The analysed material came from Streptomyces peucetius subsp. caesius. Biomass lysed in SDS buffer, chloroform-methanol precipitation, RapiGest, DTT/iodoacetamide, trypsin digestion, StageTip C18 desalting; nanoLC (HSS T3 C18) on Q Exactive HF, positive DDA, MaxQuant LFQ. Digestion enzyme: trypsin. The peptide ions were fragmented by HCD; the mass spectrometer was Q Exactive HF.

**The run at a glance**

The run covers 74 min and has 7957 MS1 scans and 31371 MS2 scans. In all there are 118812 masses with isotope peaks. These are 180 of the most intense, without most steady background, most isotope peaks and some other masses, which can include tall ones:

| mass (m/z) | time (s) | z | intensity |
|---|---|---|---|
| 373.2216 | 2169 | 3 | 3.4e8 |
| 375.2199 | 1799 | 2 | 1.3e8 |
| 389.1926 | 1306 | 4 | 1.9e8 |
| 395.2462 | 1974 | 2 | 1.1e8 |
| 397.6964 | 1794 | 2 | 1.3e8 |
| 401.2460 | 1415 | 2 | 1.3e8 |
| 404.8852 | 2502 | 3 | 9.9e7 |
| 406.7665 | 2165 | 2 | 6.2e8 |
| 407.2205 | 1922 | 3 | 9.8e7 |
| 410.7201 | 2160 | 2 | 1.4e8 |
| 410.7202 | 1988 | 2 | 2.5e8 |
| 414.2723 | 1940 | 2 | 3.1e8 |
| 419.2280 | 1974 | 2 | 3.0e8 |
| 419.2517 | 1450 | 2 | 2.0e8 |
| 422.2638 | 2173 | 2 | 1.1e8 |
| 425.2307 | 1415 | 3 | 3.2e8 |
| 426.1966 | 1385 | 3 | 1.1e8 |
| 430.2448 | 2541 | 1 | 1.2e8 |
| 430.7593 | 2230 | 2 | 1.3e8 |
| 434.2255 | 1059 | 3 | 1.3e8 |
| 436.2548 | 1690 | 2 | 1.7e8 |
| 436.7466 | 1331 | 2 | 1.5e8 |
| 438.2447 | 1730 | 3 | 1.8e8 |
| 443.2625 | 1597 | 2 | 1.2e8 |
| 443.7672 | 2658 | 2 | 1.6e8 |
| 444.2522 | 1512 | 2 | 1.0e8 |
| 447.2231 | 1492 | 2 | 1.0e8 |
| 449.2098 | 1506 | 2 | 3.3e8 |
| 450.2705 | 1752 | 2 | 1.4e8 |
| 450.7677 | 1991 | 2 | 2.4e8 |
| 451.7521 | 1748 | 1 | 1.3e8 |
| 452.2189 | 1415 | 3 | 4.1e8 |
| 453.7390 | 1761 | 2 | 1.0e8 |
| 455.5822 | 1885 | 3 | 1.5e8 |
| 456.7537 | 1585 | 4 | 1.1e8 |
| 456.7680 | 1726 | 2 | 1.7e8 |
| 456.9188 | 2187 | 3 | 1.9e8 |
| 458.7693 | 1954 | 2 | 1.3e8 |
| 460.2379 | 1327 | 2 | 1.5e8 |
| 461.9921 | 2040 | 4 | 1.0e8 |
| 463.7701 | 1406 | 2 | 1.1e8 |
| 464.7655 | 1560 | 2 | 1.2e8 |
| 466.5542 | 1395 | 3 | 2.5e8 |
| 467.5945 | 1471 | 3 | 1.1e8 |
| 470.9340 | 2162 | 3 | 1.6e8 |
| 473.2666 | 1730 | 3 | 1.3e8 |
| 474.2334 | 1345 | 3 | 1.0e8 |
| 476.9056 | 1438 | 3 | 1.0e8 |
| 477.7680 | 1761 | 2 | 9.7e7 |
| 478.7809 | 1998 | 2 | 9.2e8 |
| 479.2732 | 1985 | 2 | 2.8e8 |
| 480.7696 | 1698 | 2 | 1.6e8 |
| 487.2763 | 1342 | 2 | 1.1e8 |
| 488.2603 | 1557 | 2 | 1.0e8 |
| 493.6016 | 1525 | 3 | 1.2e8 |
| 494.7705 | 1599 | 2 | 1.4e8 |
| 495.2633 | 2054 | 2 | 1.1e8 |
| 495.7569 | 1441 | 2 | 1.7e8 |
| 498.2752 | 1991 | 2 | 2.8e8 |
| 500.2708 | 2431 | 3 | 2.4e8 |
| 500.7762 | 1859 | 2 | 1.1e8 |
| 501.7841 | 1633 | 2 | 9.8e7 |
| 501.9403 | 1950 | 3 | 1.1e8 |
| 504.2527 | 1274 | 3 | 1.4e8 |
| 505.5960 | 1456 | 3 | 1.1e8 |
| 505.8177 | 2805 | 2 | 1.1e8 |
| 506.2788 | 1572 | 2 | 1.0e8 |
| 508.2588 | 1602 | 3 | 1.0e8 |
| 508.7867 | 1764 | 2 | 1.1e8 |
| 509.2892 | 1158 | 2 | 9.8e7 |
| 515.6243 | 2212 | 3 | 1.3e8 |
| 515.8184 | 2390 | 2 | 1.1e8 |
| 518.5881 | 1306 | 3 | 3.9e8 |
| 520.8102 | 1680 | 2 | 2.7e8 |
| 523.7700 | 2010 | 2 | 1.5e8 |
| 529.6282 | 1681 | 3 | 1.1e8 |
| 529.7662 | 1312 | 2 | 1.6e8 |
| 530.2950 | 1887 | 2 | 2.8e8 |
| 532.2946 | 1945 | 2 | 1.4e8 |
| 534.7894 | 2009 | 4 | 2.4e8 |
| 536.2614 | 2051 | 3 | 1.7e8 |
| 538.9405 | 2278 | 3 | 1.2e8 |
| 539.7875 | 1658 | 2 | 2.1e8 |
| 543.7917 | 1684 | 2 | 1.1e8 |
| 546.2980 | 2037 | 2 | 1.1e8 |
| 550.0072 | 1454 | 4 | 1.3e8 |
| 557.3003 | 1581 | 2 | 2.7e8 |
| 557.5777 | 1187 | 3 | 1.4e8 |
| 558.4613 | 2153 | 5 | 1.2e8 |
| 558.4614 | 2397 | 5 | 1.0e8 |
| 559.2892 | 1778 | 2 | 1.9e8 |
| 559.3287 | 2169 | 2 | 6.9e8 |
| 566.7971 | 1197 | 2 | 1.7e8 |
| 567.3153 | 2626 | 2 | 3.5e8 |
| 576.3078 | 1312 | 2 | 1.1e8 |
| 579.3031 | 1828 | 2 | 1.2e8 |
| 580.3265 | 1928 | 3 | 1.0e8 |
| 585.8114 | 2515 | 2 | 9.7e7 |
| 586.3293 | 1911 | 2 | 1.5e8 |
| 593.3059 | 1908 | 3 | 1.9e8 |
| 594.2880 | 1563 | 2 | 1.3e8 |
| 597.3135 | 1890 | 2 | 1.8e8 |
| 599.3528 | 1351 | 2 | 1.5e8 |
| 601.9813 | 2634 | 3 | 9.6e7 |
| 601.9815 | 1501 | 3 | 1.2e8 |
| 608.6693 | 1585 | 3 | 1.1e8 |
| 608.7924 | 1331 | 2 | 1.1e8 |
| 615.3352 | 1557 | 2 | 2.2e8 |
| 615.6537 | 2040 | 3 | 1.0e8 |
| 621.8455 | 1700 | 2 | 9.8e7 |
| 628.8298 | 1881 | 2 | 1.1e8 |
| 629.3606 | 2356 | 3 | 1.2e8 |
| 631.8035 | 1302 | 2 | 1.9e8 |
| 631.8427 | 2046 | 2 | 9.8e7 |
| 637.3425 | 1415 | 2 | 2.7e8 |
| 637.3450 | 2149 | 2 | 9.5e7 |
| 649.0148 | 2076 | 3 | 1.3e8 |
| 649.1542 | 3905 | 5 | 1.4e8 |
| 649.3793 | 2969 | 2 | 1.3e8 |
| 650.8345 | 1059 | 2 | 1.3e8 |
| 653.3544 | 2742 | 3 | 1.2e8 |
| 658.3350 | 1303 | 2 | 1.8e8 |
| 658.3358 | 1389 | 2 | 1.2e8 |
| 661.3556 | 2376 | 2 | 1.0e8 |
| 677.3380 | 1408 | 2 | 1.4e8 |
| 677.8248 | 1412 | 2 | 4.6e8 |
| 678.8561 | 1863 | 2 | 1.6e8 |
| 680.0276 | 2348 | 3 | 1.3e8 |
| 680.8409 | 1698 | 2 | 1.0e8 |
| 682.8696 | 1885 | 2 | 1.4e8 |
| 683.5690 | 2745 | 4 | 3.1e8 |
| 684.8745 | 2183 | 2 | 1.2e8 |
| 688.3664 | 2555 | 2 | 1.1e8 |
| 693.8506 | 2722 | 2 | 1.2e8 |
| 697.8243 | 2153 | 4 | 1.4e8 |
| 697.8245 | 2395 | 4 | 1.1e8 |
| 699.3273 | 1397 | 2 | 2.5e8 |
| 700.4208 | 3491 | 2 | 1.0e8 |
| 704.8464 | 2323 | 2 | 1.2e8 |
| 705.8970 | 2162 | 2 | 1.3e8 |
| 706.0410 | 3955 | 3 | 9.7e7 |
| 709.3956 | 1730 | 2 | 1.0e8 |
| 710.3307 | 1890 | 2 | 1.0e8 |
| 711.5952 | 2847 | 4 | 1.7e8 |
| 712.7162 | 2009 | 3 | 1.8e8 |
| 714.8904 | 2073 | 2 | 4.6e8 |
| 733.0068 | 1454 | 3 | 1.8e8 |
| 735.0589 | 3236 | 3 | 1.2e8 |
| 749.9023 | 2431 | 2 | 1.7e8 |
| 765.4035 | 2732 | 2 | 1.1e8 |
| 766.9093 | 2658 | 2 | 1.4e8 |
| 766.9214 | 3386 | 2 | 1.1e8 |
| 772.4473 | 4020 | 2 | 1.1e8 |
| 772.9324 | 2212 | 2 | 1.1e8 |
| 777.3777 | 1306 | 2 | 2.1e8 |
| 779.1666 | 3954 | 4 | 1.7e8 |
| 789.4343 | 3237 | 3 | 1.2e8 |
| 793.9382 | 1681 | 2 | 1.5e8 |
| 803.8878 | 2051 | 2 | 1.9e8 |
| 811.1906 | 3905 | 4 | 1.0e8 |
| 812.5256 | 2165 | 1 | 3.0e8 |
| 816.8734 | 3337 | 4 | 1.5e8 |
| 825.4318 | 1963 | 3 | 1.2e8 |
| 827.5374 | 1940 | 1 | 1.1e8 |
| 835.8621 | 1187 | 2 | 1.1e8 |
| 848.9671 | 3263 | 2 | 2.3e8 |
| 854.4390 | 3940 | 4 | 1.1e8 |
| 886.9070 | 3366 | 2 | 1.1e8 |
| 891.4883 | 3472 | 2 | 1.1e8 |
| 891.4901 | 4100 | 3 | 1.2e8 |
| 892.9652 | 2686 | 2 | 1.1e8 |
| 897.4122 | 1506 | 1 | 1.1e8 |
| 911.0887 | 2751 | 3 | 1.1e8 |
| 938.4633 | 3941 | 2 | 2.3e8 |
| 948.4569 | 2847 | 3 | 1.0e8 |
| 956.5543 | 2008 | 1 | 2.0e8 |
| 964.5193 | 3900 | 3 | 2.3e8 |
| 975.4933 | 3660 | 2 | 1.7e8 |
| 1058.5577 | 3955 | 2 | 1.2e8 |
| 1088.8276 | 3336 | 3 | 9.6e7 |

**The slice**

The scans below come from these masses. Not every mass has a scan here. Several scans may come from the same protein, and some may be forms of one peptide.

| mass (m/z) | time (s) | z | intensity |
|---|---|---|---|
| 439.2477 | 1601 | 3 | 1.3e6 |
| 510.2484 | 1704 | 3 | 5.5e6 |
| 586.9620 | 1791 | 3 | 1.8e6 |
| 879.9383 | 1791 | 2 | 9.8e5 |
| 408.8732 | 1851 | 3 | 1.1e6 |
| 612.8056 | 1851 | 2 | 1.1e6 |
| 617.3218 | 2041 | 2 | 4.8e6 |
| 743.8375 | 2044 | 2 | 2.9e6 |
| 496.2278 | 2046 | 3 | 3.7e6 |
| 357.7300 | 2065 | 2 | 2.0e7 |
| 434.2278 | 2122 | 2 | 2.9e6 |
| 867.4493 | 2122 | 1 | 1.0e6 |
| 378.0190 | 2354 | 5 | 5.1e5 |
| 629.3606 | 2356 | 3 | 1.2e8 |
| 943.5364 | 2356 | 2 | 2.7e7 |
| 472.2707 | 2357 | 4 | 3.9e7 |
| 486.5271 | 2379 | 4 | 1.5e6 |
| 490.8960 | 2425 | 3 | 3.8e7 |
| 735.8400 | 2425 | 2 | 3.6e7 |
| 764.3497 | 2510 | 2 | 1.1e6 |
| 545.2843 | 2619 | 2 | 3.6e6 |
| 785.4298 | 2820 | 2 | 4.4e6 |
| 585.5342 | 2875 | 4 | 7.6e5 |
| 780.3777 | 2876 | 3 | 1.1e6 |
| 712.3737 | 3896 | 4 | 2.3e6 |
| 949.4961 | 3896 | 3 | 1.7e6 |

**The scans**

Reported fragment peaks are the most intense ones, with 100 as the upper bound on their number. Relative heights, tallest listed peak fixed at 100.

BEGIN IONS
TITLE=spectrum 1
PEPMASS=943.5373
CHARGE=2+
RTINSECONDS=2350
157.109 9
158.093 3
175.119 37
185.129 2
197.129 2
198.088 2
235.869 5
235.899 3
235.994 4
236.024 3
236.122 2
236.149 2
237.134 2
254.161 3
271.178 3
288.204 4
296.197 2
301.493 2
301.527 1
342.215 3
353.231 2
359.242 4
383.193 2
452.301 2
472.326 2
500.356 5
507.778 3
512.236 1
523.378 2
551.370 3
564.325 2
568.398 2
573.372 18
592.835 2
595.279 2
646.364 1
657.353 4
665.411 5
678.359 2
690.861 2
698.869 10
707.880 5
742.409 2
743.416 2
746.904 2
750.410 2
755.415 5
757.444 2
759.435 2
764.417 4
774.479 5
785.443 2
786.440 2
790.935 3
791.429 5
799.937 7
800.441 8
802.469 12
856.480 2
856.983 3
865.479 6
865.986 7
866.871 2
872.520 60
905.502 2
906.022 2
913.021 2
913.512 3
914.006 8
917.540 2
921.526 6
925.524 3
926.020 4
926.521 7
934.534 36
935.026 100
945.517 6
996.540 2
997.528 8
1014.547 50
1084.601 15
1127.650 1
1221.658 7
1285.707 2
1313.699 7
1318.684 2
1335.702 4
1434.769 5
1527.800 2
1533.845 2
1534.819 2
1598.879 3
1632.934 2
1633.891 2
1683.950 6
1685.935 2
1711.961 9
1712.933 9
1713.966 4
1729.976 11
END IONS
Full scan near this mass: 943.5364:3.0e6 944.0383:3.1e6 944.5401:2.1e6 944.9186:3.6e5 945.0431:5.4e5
Hits: {"RPVVVNHPDLGETIAIR": "99%"}
What each peak is:
157.109 → y1-H2O
158.093 → y1-NH3
175.119 → y1
185.129 → internal IA
197.129 → internal PV
236.149 → b2-H2O
237.134 → b2-NH3
254.161 → b2
271.178 → y2-NH3
288.204 → y2
296.197 → internal PVV
342.215 → y3-NH3
353.231 → b3
359.242 → y3
383.193 → internal PDLG
452.301 → b4
472.326 → y4
507.778 → b9 2+
512.236 → internal PDLGE
551.370 → b5
564.325 → b10 2+
573.372 → y5
592.835 → b11 2+
646.364 → internal PVVVNH
657.353 → b12 2+
665.411 → b6
698.869 → b13-H2O 2+
707.880 → b13 2+
742.409 → y7-NH3
755.415 → b14-H2O 2+
759.435 → y7
764.417 → b14 2+
774.479 → a7
785.443 → b7-NH3
790.935 → b15-H2O 2+
791.429 → b15-NH3 2+
799.937 → b15 2+
800.441 → b15 2+ 13C
802.469 → b7
856.480 → b16 2+
856.983 → y16-NH3 2+
865.479 → y16 2+
865.986 → y16 2+ 13C
872.520 → y8
934.534 → parent-H2O 2+
935.026 → parent-NH3 2+
996.540 → b9-H2O
997.528 → b9-NH3
1014.547 → b9
1084.601 → y10
1127.650 → b10
1221.658 → y11
1285.707 → a12
1313.699 → b12
1318.684 → y12-NH3
1335.702 → y12
1434.769 → y13
1533.845 → y14
1598.879 → b15
1632.934 → y15
1683.950 → a16
1711.961 → b16
1712.933 → y16-NH3
1729.976 → y16

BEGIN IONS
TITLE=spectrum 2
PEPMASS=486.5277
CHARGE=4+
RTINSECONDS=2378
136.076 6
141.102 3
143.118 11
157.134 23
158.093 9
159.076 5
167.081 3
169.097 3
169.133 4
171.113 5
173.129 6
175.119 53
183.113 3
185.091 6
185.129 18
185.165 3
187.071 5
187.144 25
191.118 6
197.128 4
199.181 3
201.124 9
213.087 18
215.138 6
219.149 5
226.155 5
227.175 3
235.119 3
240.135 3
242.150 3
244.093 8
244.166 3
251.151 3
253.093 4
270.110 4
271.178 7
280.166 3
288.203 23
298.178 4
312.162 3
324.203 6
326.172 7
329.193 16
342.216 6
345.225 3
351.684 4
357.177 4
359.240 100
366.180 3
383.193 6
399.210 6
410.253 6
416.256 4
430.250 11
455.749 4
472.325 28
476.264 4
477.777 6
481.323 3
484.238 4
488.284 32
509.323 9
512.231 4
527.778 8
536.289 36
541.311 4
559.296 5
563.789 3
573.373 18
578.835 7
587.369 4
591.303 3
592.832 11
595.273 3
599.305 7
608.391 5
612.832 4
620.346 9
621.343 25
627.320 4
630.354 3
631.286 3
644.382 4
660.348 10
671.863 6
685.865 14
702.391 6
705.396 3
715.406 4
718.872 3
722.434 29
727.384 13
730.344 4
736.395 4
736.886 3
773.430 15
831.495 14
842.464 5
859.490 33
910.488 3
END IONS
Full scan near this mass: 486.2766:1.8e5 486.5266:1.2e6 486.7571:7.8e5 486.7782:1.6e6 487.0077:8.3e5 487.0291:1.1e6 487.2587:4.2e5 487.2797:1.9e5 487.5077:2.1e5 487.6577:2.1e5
Compared with scan 1, the neutral mass is about 57.02 Da heavier. Shared peaks include that scan's y1, y2, y3, y4 and y5. Shifted by that mass: that scan's b3 to 410.253, b4 to 509.323, b5 to 608.391, b6 to 722.434, b7 to 859.490.
Hits: {"(cam)-RPVVVNHPDLGETIAIR": "70%"}
What each peak is:
143.118 → internal LG-CO
157.134 → internal IA-CO
158.093 → y1-NH3
159.076 → internal GE-CO
169.133 → internal PV-CO
171.113 → internal LG
175.119 → y1
185.091 → internal PD-CO
185.129 → internal IA
187.071 → internal GE
187.144 → internal TI-CO
197.128 → internal PV
213.087 → internal PD
215.138 → internal TI
235.119 → internal HP
271.178 → y2-NH3
288.203 → y2
326.172 → internal PDL
342.216 → y3-NH3
359.240 → y3
383.193 → internal PDLG
410.253 → b3
430.250 → b7 2+
472.325 → y4
481.323 → a4
509.323 → b4
527.778 → b9-NH3 2+
536.289 → b9 2+
573.373 → y5
592.832 → b10 2+
608.391 → b5
612.832 → b11-NH3 2+
621.343 → b11 2+
685.865 → b12 2+
722.434 → b6
727.384 → b13-H2O 2+
736.395 → b13 2+
831.495 → a7
842.464 → b7-NH3
859.490 → b7

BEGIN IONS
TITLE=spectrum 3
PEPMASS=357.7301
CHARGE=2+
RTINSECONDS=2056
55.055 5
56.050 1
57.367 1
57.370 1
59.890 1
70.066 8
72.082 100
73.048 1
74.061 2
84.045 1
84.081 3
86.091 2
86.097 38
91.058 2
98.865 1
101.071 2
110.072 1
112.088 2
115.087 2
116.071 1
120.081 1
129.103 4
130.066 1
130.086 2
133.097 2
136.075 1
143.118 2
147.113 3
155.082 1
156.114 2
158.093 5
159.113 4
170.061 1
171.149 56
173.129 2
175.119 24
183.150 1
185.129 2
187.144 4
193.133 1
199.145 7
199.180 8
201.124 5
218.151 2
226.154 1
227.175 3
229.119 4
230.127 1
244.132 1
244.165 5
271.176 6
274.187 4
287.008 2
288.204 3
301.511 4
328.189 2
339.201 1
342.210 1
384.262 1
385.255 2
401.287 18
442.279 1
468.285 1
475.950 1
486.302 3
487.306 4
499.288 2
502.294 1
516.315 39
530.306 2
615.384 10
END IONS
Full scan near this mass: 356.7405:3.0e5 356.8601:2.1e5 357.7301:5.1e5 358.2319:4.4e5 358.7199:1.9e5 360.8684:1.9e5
Hits: {"VVLNAAK": "80%"}
What each peak is:
72.082 → immonium V
84.081 → immonium K-NH3
86.097 → immonium L/I
129.103 → y1-H2O
130.086 → y1-NH3
147.113 → y1
171.149 → a2
199.145 → b2
201.124 → y2-NH3
218.151 → y2
271.176 → y3-H2O
499.288 → y5-NH3
516.315 → y5
615.384 → y6

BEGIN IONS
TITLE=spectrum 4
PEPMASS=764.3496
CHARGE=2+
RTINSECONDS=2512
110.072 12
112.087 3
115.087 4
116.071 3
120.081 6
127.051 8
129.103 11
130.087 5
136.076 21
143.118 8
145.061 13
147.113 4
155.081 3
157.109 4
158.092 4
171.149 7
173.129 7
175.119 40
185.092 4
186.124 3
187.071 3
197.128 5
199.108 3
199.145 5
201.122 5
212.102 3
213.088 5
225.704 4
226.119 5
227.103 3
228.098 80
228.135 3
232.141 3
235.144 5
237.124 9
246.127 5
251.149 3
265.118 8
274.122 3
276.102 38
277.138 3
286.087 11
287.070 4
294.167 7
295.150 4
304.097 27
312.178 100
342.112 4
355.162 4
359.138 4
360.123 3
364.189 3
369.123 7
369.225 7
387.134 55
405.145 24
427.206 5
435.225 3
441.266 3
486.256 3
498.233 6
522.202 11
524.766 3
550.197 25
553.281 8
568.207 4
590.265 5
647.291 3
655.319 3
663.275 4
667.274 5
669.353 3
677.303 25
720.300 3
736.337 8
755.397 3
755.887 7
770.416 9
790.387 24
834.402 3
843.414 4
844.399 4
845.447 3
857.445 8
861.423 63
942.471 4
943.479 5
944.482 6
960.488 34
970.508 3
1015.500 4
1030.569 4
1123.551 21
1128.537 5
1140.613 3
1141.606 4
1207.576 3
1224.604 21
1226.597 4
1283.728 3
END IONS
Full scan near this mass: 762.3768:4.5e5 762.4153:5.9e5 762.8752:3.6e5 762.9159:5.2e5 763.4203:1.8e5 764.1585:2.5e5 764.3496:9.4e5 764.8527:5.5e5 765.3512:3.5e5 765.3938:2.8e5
Hits: {"DM(cam)TYVALSYDHR": "50%", "(cam)-DMTYVALSYDHR": "20%", "D(cam)MTYVALSYDHR": "5%"}
The doubt is over which residue is modified.
What each peak is for the first candidate:
110.072 → immonium H
112.087 → immonium R-NH3
136.076 → immonium Y
157.109 → y1-H2O
158.092 → y1-NH3
173.129 → internal LS-CO
175.119 → y1
201.122 → internal LS
237.124 → internal TY-CO
265.118 → internal TY
276.102 → a2
286.087 → b2-H2O
294.167 → y2-H2O
295.150 → y2-NH3
304.097 → b2
312.178 → y2
364.189 → internal TYV
387.134 → b3-H2O
405.145 → b3
427.206 → y3
435.225 → internal TYVA
550.197 → b4-H2O
553.281 → y9-H2O 2+
568.207 → b4
590.265 → y4
667.274 → b5
677.303 → y5
720.300 → b6-H2O
790.387 → y6
843.414 → y7-H2O
844.399 → y7-NH3
861.423 → y7
942.471 → y8-H2O
960.488 → y8
1123.551 → y9
1207.576 → y10-NH3
1224.604 → y10

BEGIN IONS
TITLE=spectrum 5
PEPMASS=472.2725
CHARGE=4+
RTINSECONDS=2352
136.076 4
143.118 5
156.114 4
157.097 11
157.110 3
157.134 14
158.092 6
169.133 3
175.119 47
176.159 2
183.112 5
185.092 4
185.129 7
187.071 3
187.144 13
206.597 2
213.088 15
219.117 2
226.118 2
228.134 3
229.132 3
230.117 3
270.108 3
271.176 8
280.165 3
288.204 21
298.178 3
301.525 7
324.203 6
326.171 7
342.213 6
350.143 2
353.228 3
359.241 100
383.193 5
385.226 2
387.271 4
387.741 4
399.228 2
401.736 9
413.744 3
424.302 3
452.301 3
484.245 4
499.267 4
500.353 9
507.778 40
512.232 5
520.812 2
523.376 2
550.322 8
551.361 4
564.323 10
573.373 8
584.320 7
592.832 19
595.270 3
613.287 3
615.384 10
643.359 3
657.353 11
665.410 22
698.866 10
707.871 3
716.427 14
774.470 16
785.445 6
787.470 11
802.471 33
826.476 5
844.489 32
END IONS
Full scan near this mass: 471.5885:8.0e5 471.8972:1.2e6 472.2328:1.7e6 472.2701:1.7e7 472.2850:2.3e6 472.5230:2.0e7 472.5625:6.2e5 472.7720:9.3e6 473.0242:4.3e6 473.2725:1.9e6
The same neutral mass as scan 1, in a different charge state and at about the same time. The peaks in common include scan 1's b10 2+, b11 2+, b12 2+, b13 2+, y1, y2, y3 and y5.
Hits: {"RPVVVNHPDLGETIAIR": "99%"}
What each peak is:
157.110 → y1-H2O
157.134 → internal IA-CO
158.092 → y1-NH3
175.119 → y1
185.092 → internal PD-CO
185.129 → internal IA
187.071 → internal GE
213.088 → internal PD
271.176 → y2-NH3
288.204 → y2
324.203 → b6-H2O 2+
326.171 → internal PDL
342.213 → y3-NH3
353.228 → b3
359.241 → y3
383.193 → internal PDLG
401.736 → b7 2+
424.302 → a4
452.301 → b4
499.267 → b9-NH3 2+
507.778 → b9 2+
512.232 → internal PDLGE
523.376 → a5
551.361 → b5
564.323 → b10 2+
573.373 → y5
584.320 → b11-NH3 2+
592.832 → b11 2+
613.287 → internal PDLGET
657.353 → b12 2+
665.410 → b6
698.866 → b13-H2O 2+
707.871 → b13 2+
774.470 → a7
785.445 → b7-NH3
802.471 → b7

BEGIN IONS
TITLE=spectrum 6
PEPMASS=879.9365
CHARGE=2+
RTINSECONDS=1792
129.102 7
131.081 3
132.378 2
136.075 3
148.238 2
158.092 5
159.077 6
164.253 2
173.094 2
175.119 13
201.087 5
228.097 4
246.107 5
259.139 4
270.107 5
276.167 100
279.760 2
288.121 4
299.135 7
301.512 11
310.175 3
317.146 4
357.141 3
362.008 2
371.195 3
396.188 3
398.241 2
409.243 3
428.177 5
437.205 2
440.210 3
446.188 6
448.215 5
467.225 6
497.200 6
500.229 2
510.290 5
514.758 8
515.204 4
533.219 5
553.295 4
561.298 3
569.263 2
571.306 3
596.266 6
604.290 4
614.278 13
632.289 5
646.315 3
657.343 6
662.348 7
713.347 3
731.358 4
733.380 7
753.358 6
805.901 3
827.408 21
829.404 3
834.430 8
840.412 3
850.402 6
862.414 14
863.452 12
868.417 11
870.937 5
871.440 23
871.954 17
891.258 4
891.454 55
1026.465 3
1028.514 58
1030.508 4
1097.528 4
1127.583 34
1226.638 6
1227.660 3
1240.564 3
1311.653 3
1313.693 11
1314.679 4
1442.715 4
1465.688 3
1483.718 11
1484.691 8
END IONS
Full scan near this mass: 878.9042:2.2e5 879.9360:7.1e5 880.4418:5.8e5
Hits: {"TGSAESVVHGTATLGDTR": "99%"}
What each peak is:
131.081 → a2
158.092 → y1-NH3
159.077 → b2
175.119 → y1
201.087 → internal AE
228.097 → b3-H2O
246.107 → b3
259.139 → y2-NH3
270.107 → internal SAE-H2O
276.167 → y2
288.121 → internal SAE
299.135 → b4-H2O
317.146 → b4
428.177 → b5-H2O
446.188 → b5
448.215 → y4
514.758 → y10 2+
515.204 → b6-H2O
533.219 → b6
561.298 → y5
604.290 → a7
614.278 → b7-H2O
632.289 → b7
657.343 → y13 2+
662.348 → y6
713.347 → b8-H2O
731.358 → b8
733.380 → y7
829.404 → y17 2+
834.430 → y8
850.402 → b9-H2O
868.417 → b9
870.937 → parent-H2O 2+
891.454 → y9
1028.514 → y10
1097.528 → b12
1127.583 → y11
1226.638 → y12
1311.653 → b14
1313.693 → y13
1442.715 → y14
1465.688 → b16-H2O
1483.718 → b16

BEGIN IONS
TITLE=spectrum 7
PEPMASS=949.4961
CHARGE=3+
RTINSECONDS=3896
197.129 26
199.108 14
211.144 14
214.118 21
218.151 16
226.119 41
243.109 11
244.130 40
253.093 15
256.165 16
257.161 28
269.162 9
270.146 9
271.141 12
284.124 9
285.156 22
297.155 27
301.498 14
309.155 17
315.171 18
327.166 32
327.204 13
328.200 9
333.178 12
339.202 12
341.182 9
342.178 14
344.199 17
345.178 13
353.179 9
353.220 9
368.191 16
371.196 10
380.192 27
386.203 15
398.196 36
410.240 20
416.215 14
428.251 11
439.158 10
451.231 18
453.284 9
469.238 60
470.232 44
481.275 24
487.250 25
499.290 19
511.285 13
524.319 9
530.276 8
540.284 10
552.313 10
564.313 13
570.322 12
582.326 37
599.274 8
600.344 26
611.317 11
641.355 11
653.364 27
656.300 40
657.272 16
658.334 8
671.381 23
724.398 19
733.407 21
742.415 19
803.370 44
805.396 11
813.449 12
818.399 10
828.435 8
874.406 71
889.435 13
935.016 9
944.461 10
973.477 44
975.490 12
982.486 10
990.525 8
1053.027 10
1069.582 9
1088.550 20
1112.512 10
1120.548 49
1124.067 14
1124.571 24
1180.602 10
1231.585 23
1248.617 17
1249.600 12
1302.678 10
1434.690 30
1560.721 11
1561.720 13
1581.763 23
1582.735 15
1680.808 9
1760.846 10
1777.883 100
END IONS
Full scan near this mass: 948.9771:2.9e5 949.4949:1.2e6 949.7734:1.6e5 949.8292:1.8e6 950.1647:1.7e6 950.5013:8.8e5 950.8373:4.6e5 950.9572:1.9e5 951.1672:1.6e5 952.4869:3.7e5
Hits: {"TAATAALAAAAGKPVFWQFVAFGEHDAK": "99%"}
What each peak is:
197.129 → internal PV
214.118 → internal AAA
218.151 → y2
226.119 → b3-H2O
244.130 → b3
253.093 → internal HD
256.165 → internal AAL
257.161 → internal AGK
271.141 → internal AAAG
285.156 → internal AAAA
315.171 → y3-H2O
327.166 → b4-H2O
327.204 → internal AALA
328.200 → internal AAGK
333.178 → y3
344.199 → internal PVF
345.178 → b4
398.196 → b5-H2O
416.215 → b5
439.158 → internal GEHD
469.238 → b6-H2O
470.232 → y4
487.250 → b6
530.276 → internal PVFW
582.326 → b7-H2O
599.274 → y5
600.344 → b7
653.364 → b8-H2O
656.300 → y6
658.334 → internal PVFWQ
671.381 → b8
724.398 → b9-H2O
742.415 → b9
803.370 → y7
813.449 → b10
874.406 → y8
889.435 → y15 2+
973.477 → y9
1053.027 → y19 2+
1069.582 → b13
1088.550 → y20 2+
1120.548 → y10
1124.067 → y21 2+
1124.571 → y21 2+ 13C
1180.602 → y22 2+
1231.585 → y11-NH3
1248.617 → y11
1434.690 → y12
1581.763 → y13
1680.808 → y14
1760.846 → y15-NH3
1777.883 → y15

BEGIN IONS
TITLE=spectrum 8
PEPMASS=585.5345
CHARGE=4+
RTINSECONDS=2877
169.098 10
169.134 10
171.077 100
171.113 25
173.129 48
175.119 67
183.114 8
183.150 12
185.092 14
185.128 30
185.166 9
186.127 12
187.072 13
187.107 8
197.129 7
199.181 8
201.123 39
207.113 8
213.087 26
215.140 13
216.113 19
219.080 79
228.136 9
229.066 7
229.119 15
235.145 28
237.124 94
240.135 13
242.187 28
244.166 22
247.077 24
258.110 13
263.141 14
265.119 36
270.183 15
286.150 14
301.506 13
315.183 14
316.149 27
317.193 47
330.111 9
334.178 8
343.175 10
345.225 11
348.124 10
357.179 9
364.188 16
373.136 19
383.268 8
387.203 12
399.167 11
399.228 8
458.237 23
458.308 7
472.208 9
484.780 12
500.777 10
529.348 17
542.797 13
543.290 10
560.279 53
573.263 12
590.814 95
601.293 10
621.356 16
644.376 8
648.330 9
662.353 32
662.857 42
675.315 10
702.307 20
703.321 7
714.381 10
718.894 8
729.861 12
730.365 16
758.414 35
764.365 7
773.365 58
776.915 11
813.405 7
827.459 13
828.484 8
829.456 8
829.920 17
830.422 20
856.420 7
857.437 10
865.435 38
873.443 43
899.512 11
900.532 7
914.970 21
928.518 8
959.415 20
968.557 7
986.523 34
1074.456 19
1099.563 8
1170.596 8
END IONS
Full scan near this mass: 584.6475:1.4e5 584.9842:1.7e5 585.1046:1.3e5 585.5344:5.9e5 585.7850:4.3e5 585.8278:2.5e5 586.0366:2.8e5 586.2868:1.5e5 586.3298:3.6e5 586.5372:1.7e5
Hits: {"DMTYVALSYDHRLVDGADAAR": "99%"}
What each peak is:
175.119 → y1
219.080 → a2
229.066 → b2-H2O
247.077 → b2
258.110 → internal ADA
317.193 → y3
330.111 → b3-H2O
334.178 → internal YVA
348.124 → b3
364.188 → internal TYV
560.279 → y6
590.814 → y11 2+
648.330 → y12 2+
675.315 → y7
729.861 → y13 2+
730.365 → y13 2+ 13C
764.365 → y14-H2O 2+
829.920 → y15 2+
830.422 → y15 2+ 13C
865.435 → y16 2+
914.970 → y17 2+
Apparently also in the isolation window: ALLDNDALGLR, charge 2, m/z 585.83; its peaks: b2 185.128, y3 345.225, y4 458.308, y5 529.348, y6 644.376, y7 758.414, y8 873.443, y9 986.523

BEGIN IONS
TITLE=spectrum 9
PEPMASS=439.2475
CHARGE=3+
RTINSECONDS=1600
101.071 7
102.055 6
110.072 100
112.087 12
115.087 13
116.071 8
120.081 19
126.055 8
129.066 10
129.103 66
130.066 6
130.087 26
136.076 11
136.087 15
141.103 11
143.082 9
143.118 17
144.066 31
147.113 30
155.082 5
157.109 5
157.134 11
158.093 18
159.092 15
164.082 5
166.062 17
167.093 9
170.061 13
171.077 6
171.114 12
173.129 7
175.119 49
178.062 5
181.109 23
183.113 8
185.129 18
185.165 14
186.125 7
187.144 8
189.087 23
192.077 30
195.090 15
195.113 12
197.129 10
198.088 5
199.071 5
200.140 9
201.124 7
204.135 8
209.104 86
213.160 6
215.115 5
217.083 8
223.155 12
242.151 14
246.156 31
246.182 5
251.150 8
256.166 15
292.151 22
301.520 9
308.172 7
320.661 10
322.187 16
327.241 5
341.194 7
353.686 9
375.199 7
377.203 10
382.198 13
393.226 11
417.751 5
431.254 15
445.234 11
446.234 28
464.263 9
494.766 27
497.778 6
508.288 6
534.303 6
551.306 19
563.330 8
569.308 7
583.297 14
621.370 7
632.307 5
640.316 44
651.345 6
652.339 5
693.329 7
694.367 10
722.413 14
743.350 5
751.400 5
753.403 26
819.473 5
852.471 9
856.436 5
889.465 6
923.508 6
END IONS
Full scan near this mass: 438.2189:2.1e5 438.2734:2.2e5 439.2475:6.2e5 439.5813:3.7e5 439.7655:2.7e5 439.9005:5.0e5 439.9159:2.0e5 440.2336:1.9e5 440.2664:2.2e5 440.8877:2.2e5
Hits: {"AHIAAVLGHAEAR": "99%"}
What each peak is:
102.055 → immonium E
110.072 → immonium H
112.087 → immonium R-NH3
157.109 → y1-H2O
158.093 → y1-NH3
175.119 → y1
181.109 → a2
209.104 → b2
242.151 → internal AAV
246.156 → y2
256.166 → internal IAA
292.151 → y5 2+
308.172 → internal LGH
320.661 → y6 2+
322.187 → b3
375.199 → y3
377.203 → y7 2+
393.226 → b4
446.234 → y4
464.263 → b5
497.778 → y10 2+
563.330 → b6
583.297 → y5
640.316 → y6
753.403 → y7
852.471 → y8
923.508 → y9

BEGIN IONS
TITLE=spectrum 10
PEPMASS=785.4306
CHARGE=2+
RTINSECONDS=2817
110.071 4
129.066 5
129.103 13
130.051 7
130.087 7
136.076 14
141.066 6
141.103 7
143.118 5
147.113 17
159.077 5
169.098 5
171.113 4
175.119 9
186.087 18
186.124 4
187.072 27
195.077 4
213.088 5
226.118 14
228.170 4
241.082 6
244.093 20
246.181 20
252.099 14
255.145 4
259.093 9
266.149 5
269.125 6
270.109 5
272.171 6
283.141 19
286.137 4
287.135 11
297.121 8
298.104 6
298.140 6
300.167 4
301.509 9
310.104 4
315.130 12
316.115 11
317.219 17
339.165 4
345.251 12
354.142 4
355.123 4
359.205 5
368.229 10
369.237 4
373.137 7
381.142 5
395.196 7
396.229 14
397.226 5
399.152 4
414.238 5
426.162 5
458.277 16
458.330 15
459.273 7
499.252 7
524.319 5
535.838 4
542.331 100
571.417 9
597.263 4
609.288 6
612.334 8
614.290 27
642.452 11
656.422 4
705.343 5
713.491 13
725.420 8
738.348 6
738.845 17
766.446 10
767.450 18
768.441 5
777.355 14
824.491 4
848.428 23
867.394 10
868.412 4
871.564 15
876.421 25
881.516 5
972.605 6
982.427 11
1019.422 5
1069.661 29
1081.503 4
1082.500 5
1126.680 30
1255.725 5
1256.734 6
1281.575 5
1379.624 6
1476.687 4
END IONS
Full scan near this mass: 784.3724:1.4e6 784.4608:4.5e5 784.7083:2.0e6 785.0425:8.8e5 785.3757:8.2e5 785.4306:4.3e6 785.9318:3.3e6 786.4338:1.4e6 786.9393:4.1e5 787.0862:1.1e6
Hits: {"AGGEEGPTSAAAILVVK": "99%"}
What each peak is:
129.066 → b2
129.103 → y1-H2O
130.087 → y1-NH3
147.113 → y1
186.087 → b3
228.170 → y2-H2O
244.093 → internal GGE
246.181 → y2
286.137 → internal PTS
287.135 → a4
297.121 → b4-H2O
298.104 → internal GEE-H2O
315.130 → b4
316.115 → internal GEE
345.251 → y3
373.137 → internal GGEE
426.162 → b5-H2O
458.330 → y4
499.252 → internal PTSAAA
571.417 → y5
642.452 → y6
713.491 → y7
871.564 → y9
972.605 → y10
1069.661 → y11
1126.680 → y12
1255.725 → y13
1256.734 → y13 13C

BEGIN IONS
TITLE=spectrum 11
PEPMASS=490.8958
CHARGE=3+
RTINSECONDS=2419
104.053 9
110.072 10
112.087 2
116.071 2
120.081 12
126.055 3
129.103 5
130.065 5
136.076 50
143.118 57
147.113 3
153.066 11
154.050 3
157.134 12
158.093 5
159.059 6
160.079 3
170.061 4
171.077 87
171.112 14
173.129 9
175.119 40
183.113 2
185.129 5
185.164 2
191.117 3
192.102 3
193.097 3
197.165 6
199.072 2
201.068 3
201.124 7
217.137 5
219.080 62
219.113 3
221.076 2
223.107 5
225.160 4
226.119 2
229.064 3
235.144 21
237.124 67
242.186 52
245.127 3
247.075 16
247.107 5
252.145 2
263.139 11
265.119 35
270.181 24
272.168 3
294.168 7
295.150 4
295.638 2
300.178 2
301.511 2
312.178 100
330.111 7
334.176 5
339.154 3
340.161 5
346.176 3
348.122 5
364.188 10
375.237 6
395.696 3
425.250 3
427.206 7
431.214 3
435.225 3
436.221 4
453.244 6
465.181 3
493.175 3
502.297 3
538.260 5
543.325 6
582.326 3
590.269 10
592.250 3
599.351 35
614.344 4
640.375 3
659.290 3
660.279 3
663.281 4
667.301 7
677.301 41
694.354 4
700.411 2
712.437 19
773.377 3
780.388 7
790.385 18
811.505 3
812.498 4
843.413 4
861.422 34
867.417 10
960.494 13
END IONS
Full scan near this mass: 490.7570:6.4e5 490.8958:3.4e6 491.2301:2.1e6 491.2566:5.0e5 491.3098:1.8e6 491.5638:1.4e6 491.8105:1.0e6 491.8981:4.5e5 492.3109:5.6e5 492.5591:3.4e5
Compared with scan 8, this peptide measures about 868.44 Da lighter. Shared peaks include scan 8's b2, b3 and y1. Moved by the same mass, divided by the ion's charge: scan 8's y13 2+ to 295.638 (y4 2+ here), y15 2+ to 395.696 (y6 2+ here), y16 2+ to 431.214 (y7 2+ here).
Hits: {"DMTYVALSYDHR": "99%"}
What each peak is:
104.053 → immonium M
110.072 → immonium H
112.087 → immonium R-NH3
136.076 → immonium Y
143.118 → internal VA-CO
157.134 → internal AL-CO
158.093 → y1-NH3
171.112 → internal VA
173.129 → internal LS-CO
175.119 → y1
183.113 → internal LS-H2O
185.129 → internal AL
201.124 → internal LS
219.080 → a2
229.064 → b2-H2O
235.144 → internal YV-CO
237.124 → internal TY-CO
247.075 → b2
247.107 → internal TY-H2O
263.139 → internal YV
265.119 → internal TY
294.168 → y2-H2O
295.150 → y2-NH3
295.638 → y4 2+
312.178 → y2
330.111 → b3-H2O
334.176 → internal YVA
339.154 → y5 2+
346.176 → internal TYV-H2O
348.122 → b3
364.188 → internal TYV
395.696 → y6 2+
427.206 → y3
431.214 → y7 2+
435.225 → internal TYVA
493.175 → b4-H2O
590.269 → y4
592.250 → b5-H2O
659.290 → y5-H2O
660.279 → y5-NH3
663.281 → b6-H2O
677.301 → y5
790.385 → y6
843.413 → y7-H2O
861.422 → y7
960.494 → y8

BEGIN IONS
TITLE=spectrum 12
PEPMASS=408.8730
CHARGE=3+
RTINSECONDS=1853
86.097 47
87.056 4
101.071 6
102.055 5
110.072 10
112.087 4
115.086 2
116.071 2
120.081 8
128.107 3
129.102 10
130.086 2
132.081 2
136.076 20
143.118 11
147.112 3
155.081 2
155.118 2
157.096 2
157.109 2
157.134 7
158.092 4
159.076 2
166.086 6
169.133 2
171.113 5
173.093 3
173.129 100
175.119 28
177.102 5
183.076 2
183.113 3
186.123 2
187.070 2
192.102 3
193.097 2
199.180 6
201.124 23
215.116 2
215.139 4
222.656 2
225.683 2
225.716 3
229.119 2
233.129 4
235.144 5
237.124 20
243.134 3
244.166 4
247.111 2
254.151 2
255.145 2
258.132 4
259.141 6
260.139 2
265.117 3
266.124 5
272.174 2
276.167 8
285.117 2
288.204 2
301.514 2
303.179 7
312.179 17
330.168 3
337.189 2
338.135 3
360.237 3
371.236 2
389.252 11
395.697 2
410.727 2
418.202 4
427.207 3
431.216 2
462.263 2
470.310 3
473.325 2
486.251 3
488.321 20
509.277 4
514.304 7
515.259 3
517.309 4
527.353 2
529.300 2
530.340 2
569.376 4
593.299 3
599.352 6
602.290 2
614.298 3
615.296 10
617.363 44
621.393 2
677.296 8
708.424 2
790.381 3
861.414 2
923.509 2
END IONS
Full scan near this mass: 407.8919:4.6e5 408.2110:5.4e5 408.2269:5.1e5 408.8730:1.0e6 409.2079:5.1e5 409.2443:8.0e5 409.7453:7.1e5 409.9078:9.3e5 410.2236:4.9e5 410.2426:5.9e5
Against scan 11, this peptide measures about 246.07 Da lighter. Shared peaks include that scan's y1, y2, y3, y5, y6, y6 2+, y7 and y7 2+.
Hits: {"TYVALSYDHR": "85%"}
What each peak is:
86.097 → immonium L/I
110.072 → immonium H
112.087 → immonium R-NH3
136.076 → immonium Y
157.109 → y1-H2O
158.092 → y1-NH3
175.119 → y1
237.124 → a2
247.111 → b2-H2O
265.117 → b2
312.179 → y2
395.697 → y6 2+
427.207 → y3
431.216 → y7 2+
677.296 → y5
790.381 → y6
861.414 → y7

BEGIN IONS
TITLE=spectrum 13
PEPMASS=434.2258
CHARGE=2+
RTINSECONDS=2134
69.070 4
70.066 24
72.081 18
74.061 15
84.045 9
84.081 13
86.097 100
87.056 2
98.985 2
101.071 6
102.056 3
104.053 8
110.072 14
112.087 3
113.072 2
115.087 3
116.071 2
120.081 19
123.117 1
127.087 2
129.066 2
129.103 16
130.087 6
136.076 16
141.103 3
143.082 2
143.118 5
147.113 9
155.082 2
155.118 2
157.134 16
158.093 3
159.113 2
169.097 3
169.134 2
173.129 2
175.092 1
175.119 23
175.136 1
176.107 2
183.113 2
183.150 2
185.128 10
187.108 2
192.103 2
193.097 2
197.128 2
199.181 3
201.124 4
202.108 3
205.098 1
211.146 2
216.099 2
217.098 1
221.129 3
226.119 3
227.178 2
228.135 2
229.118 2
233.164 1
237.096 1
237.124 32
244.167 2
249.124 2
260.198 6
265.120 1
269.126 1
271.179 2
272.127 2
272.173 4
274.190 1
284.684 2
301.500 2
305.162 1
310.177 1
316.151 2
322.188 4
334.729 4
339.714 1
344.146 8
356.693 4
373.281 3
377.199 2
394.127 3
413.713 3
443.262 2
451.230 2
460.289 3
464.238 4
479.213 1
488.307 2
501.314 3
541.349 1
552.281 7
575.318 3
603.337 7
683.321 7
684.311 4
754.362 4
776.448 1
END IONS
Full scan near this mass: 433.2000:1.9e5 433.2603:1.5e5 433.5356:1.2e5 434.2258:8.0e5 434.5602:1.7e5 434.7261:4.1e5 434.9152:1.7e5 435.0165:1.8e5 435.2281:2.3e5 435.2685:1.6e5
Hits: {"IAMTFER": "95%"}
What each peak is:
74.061 → immonium T
84.045 → immonium E-H2O
86.097 → immonium L/I
102.056 → immonium E
104.053 → immonium M
112.087 → immonium R-NH3
120.081 → immonium F
157.134 → a2
158.093 → y1-NH3
175.119 → y1
185.128 → b2
451.230 → y3
552.281 → y4
683.321 → y5
754.362 → y6

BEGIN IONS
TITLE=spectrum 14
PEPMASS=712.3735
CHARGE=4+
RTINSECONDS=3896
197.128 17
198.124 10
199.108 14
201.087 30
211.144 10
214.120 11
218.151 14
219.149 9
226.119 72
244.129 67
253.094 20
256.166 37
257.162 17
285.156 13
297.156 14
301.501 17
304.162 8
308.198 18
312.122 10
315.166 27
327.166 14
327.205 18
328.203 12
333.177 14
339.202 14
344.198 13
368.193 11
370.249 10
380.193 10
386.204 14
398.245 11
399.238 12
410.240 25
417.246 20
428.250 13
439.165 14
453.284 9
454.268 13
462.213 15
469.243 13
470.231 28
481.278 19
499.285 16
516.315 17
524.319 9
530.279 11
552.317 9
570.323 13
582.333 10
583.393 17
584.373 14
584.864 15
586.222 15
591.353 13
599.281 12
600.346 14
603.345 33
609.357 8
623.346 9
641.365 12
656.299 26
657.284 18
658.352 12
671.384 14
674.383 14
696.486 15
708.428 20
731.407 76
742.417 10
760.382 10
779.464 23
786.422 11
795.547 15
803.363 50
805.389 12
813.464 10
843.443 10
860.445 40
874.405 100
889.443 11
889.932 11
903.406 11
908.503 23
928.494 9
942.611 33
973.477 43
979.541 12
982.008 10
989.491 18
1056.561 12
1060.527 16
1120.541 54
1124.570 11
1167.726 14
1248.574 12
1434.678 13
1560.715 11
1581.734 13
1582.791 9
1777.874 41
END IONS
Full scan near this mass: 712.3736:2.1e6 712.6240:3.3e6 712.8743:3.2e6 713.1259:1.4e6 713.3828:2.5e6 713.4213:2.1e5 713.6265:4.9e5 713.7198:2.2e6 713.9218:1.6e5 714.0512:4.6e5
The same neutral mass as scan 7, at another charge and at about the same time. Recurring here: that scan's y7, y8, y9, y10, y12, y13, y15 and y15 2+.
Hits: {"TAATAALAAAAGKPVFWQFVAFGEHDAK": "98%"}
What each peak is:
214.120 → internal AAA
218.151 → y2
226.119 → b3-H2O
244.129 → b3
256.166 → internal AAL
257.162 → internal AGK
285.156 → internal AAAA
315.166 → y3-H2O
327.166 → b4-H2O
327.205 → internal AALA
333.177 → y3
344.198 → internal PVF
462.213 → internal FWQ
469.243 → b6-H2O
470.231 → y4
530.279 → internal PVFW
582.333 → b7-H2O
599.281 → y5
600.346 → b7
656.299 → y6
671.384 → b8
742.417 → b9
803.363 → y7
874.405 → y8
889.443 → y15 2+
928.494 → b19-H2O 2+
973.477 → y9
982.008 → y17 2+
1120.541 → y10
1434.678 → y12
1581.734 → y13
1777.874 → y15

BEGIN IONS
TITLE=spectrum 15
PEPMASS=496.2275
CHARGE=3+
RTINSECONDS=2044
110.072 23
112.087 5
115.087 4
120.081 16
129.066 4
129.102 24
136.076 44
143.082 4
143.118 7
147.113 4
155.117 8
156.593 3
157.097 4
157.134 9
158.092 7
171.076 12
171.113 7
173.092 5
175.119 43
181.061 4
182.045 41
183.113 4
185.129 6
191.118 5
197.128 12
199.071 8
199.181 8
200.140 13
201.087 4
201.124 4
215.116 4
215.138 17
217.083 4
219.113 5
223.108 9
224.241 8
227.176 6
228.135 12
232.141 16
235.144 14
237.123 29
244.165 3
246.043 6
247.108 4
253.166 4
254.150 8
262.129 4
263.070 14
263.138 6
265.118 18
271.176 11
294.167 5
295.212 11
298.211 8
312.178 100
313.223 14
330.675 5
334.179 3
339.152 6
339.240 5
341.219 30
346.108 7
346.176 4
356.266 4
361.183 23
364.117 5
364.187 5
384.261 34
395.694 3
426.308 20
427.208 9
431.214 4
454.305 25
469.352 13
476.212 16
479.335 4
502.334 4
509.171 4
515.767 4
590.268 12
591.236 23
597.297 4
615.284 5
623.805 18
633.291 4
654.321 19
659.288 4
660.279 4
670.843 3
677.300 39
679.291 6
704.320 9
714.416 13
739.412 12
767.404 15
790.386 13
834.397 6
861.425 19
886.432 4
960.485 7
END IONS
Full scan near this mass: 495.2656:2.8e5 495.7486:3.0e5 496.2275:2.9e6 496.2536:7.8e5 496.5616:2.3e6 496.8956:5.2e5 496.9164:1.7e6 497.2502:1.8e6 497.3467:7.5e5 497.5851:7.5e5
Against scan 11, this peptide measures about 16.00 Da heavier. The peaks in common include scan 11's y4, y5, y5 2+, y6, y6 2+, y7, y7 2+ and y8. Moved by the same mass: that scan's b2 to 263.070, b3 to 364.117.
Hits: {"DM(ox)TYVALSYDHR": "99%"}
What each peak is:
110.072 → immonium H
112.087 → immonium R-NH3
136.076 → immonium Y
156.593 → y2 2+
158.092 → y1-NH3
175.119 → y1
199.071 → b2-CH4SO
263.070 → b2
294.167 → y2-H2O
312.178 → y2
334.179 → internal YVA
339.152 → y5 2+
346.108 → b3-H2O
346.176 → internal TYV-H2O
364.117 → b3
364.187 → internal TYV
395.694 → y6 2+
427.208 → y3
431.214 → y7 2+
509.171 → b4-H2O
590.268 → y4
633.291 → b6-CH4SO
659.288 → y5-H2O
660.279 → y5-NH3
677.300 → y5
790.386 → y6
861.425 → y7
960.485 → y8

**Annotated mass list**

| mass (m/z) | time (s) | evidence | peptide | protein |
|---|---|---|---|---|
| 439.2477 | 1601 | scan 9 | AHIAAVLGHAEAR | - |
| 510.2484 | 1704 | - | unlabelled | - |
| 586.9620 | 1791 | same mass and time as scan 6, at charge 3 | TGSAESVVHGTATLGDTR | - |
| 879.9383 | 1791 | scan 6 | TGSAESVVHGTATLGDTR | - |
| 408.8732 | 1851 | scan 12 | TYVALSYDHR | sucB |
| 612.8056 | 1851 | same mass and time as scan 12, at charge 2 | TYVALSYDHR | sucB |
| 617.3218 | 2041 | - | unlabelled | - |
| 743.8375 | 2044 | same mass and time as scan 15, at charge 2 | DM(ox)TYVALSYDHR | sucB |
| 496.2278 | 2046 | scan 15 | DM(ox)TYVALSYDHR | sucB |
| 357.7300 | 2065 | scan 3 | VVLNAAK (uncertain) | - |
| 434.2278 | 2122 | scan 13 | IAMTFER | - |
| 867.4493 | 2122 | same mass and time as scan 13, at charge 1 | IAMTFER | - |
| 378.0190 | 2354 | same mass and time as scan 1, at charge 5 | RPVVVNHPDLGETIAIR | sucB |
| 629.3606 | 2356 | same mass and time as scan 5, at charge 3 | RPVVVNHPDLGETIAIR | sucB |
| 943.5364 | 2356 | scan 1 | RPVVVNHPDLGETIAIR | sucB |
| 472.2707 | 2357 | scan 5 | RPVVVNHPDLGETIAIR | sucB |
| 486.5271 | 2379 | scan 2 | (cam)-RPVVVNHPDLGETIAIR (uncertain) | sucB, if the peptide is right |
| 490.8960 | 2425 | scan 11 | DMTYVALSYDHR | sucB |
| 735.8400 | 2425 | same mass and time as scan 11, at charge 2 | DMTYVALSYDHR | sucB |
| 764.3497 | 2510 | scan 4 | DM(cam)TYVALSYDHR (uncertain) | sucB, if the peptide is right |
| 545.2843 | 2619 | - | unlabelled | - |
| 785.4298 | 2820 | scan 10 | AGGEEGPTSAAAILVVK | - |
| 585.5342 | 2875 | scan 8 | DMTYVALSYDHRLVDGADAAR | sucB |
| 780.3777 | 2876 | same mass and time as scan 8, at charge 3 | DMTYVALSYDHRLVDGADAAR | sucB |
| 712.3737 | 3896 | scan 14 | TAATAALAAAAGKPVFWQFVAFGEHDAK | - |
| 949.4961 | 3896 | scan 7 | TAATAALAAAAGKPVFWQFVAFGEHDAK | - |

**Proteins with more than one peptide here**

- Scans 1, 5, 8, 11, 12 and 15: 4 peptides of Dihydrolipoamide acetyltransferase component of pyruvate dehydrogenase complex (sucB, A0ABY6I6W8). These scans cover residues 550-587 of its 607 residues. Scans 2 and 4 may belong here too.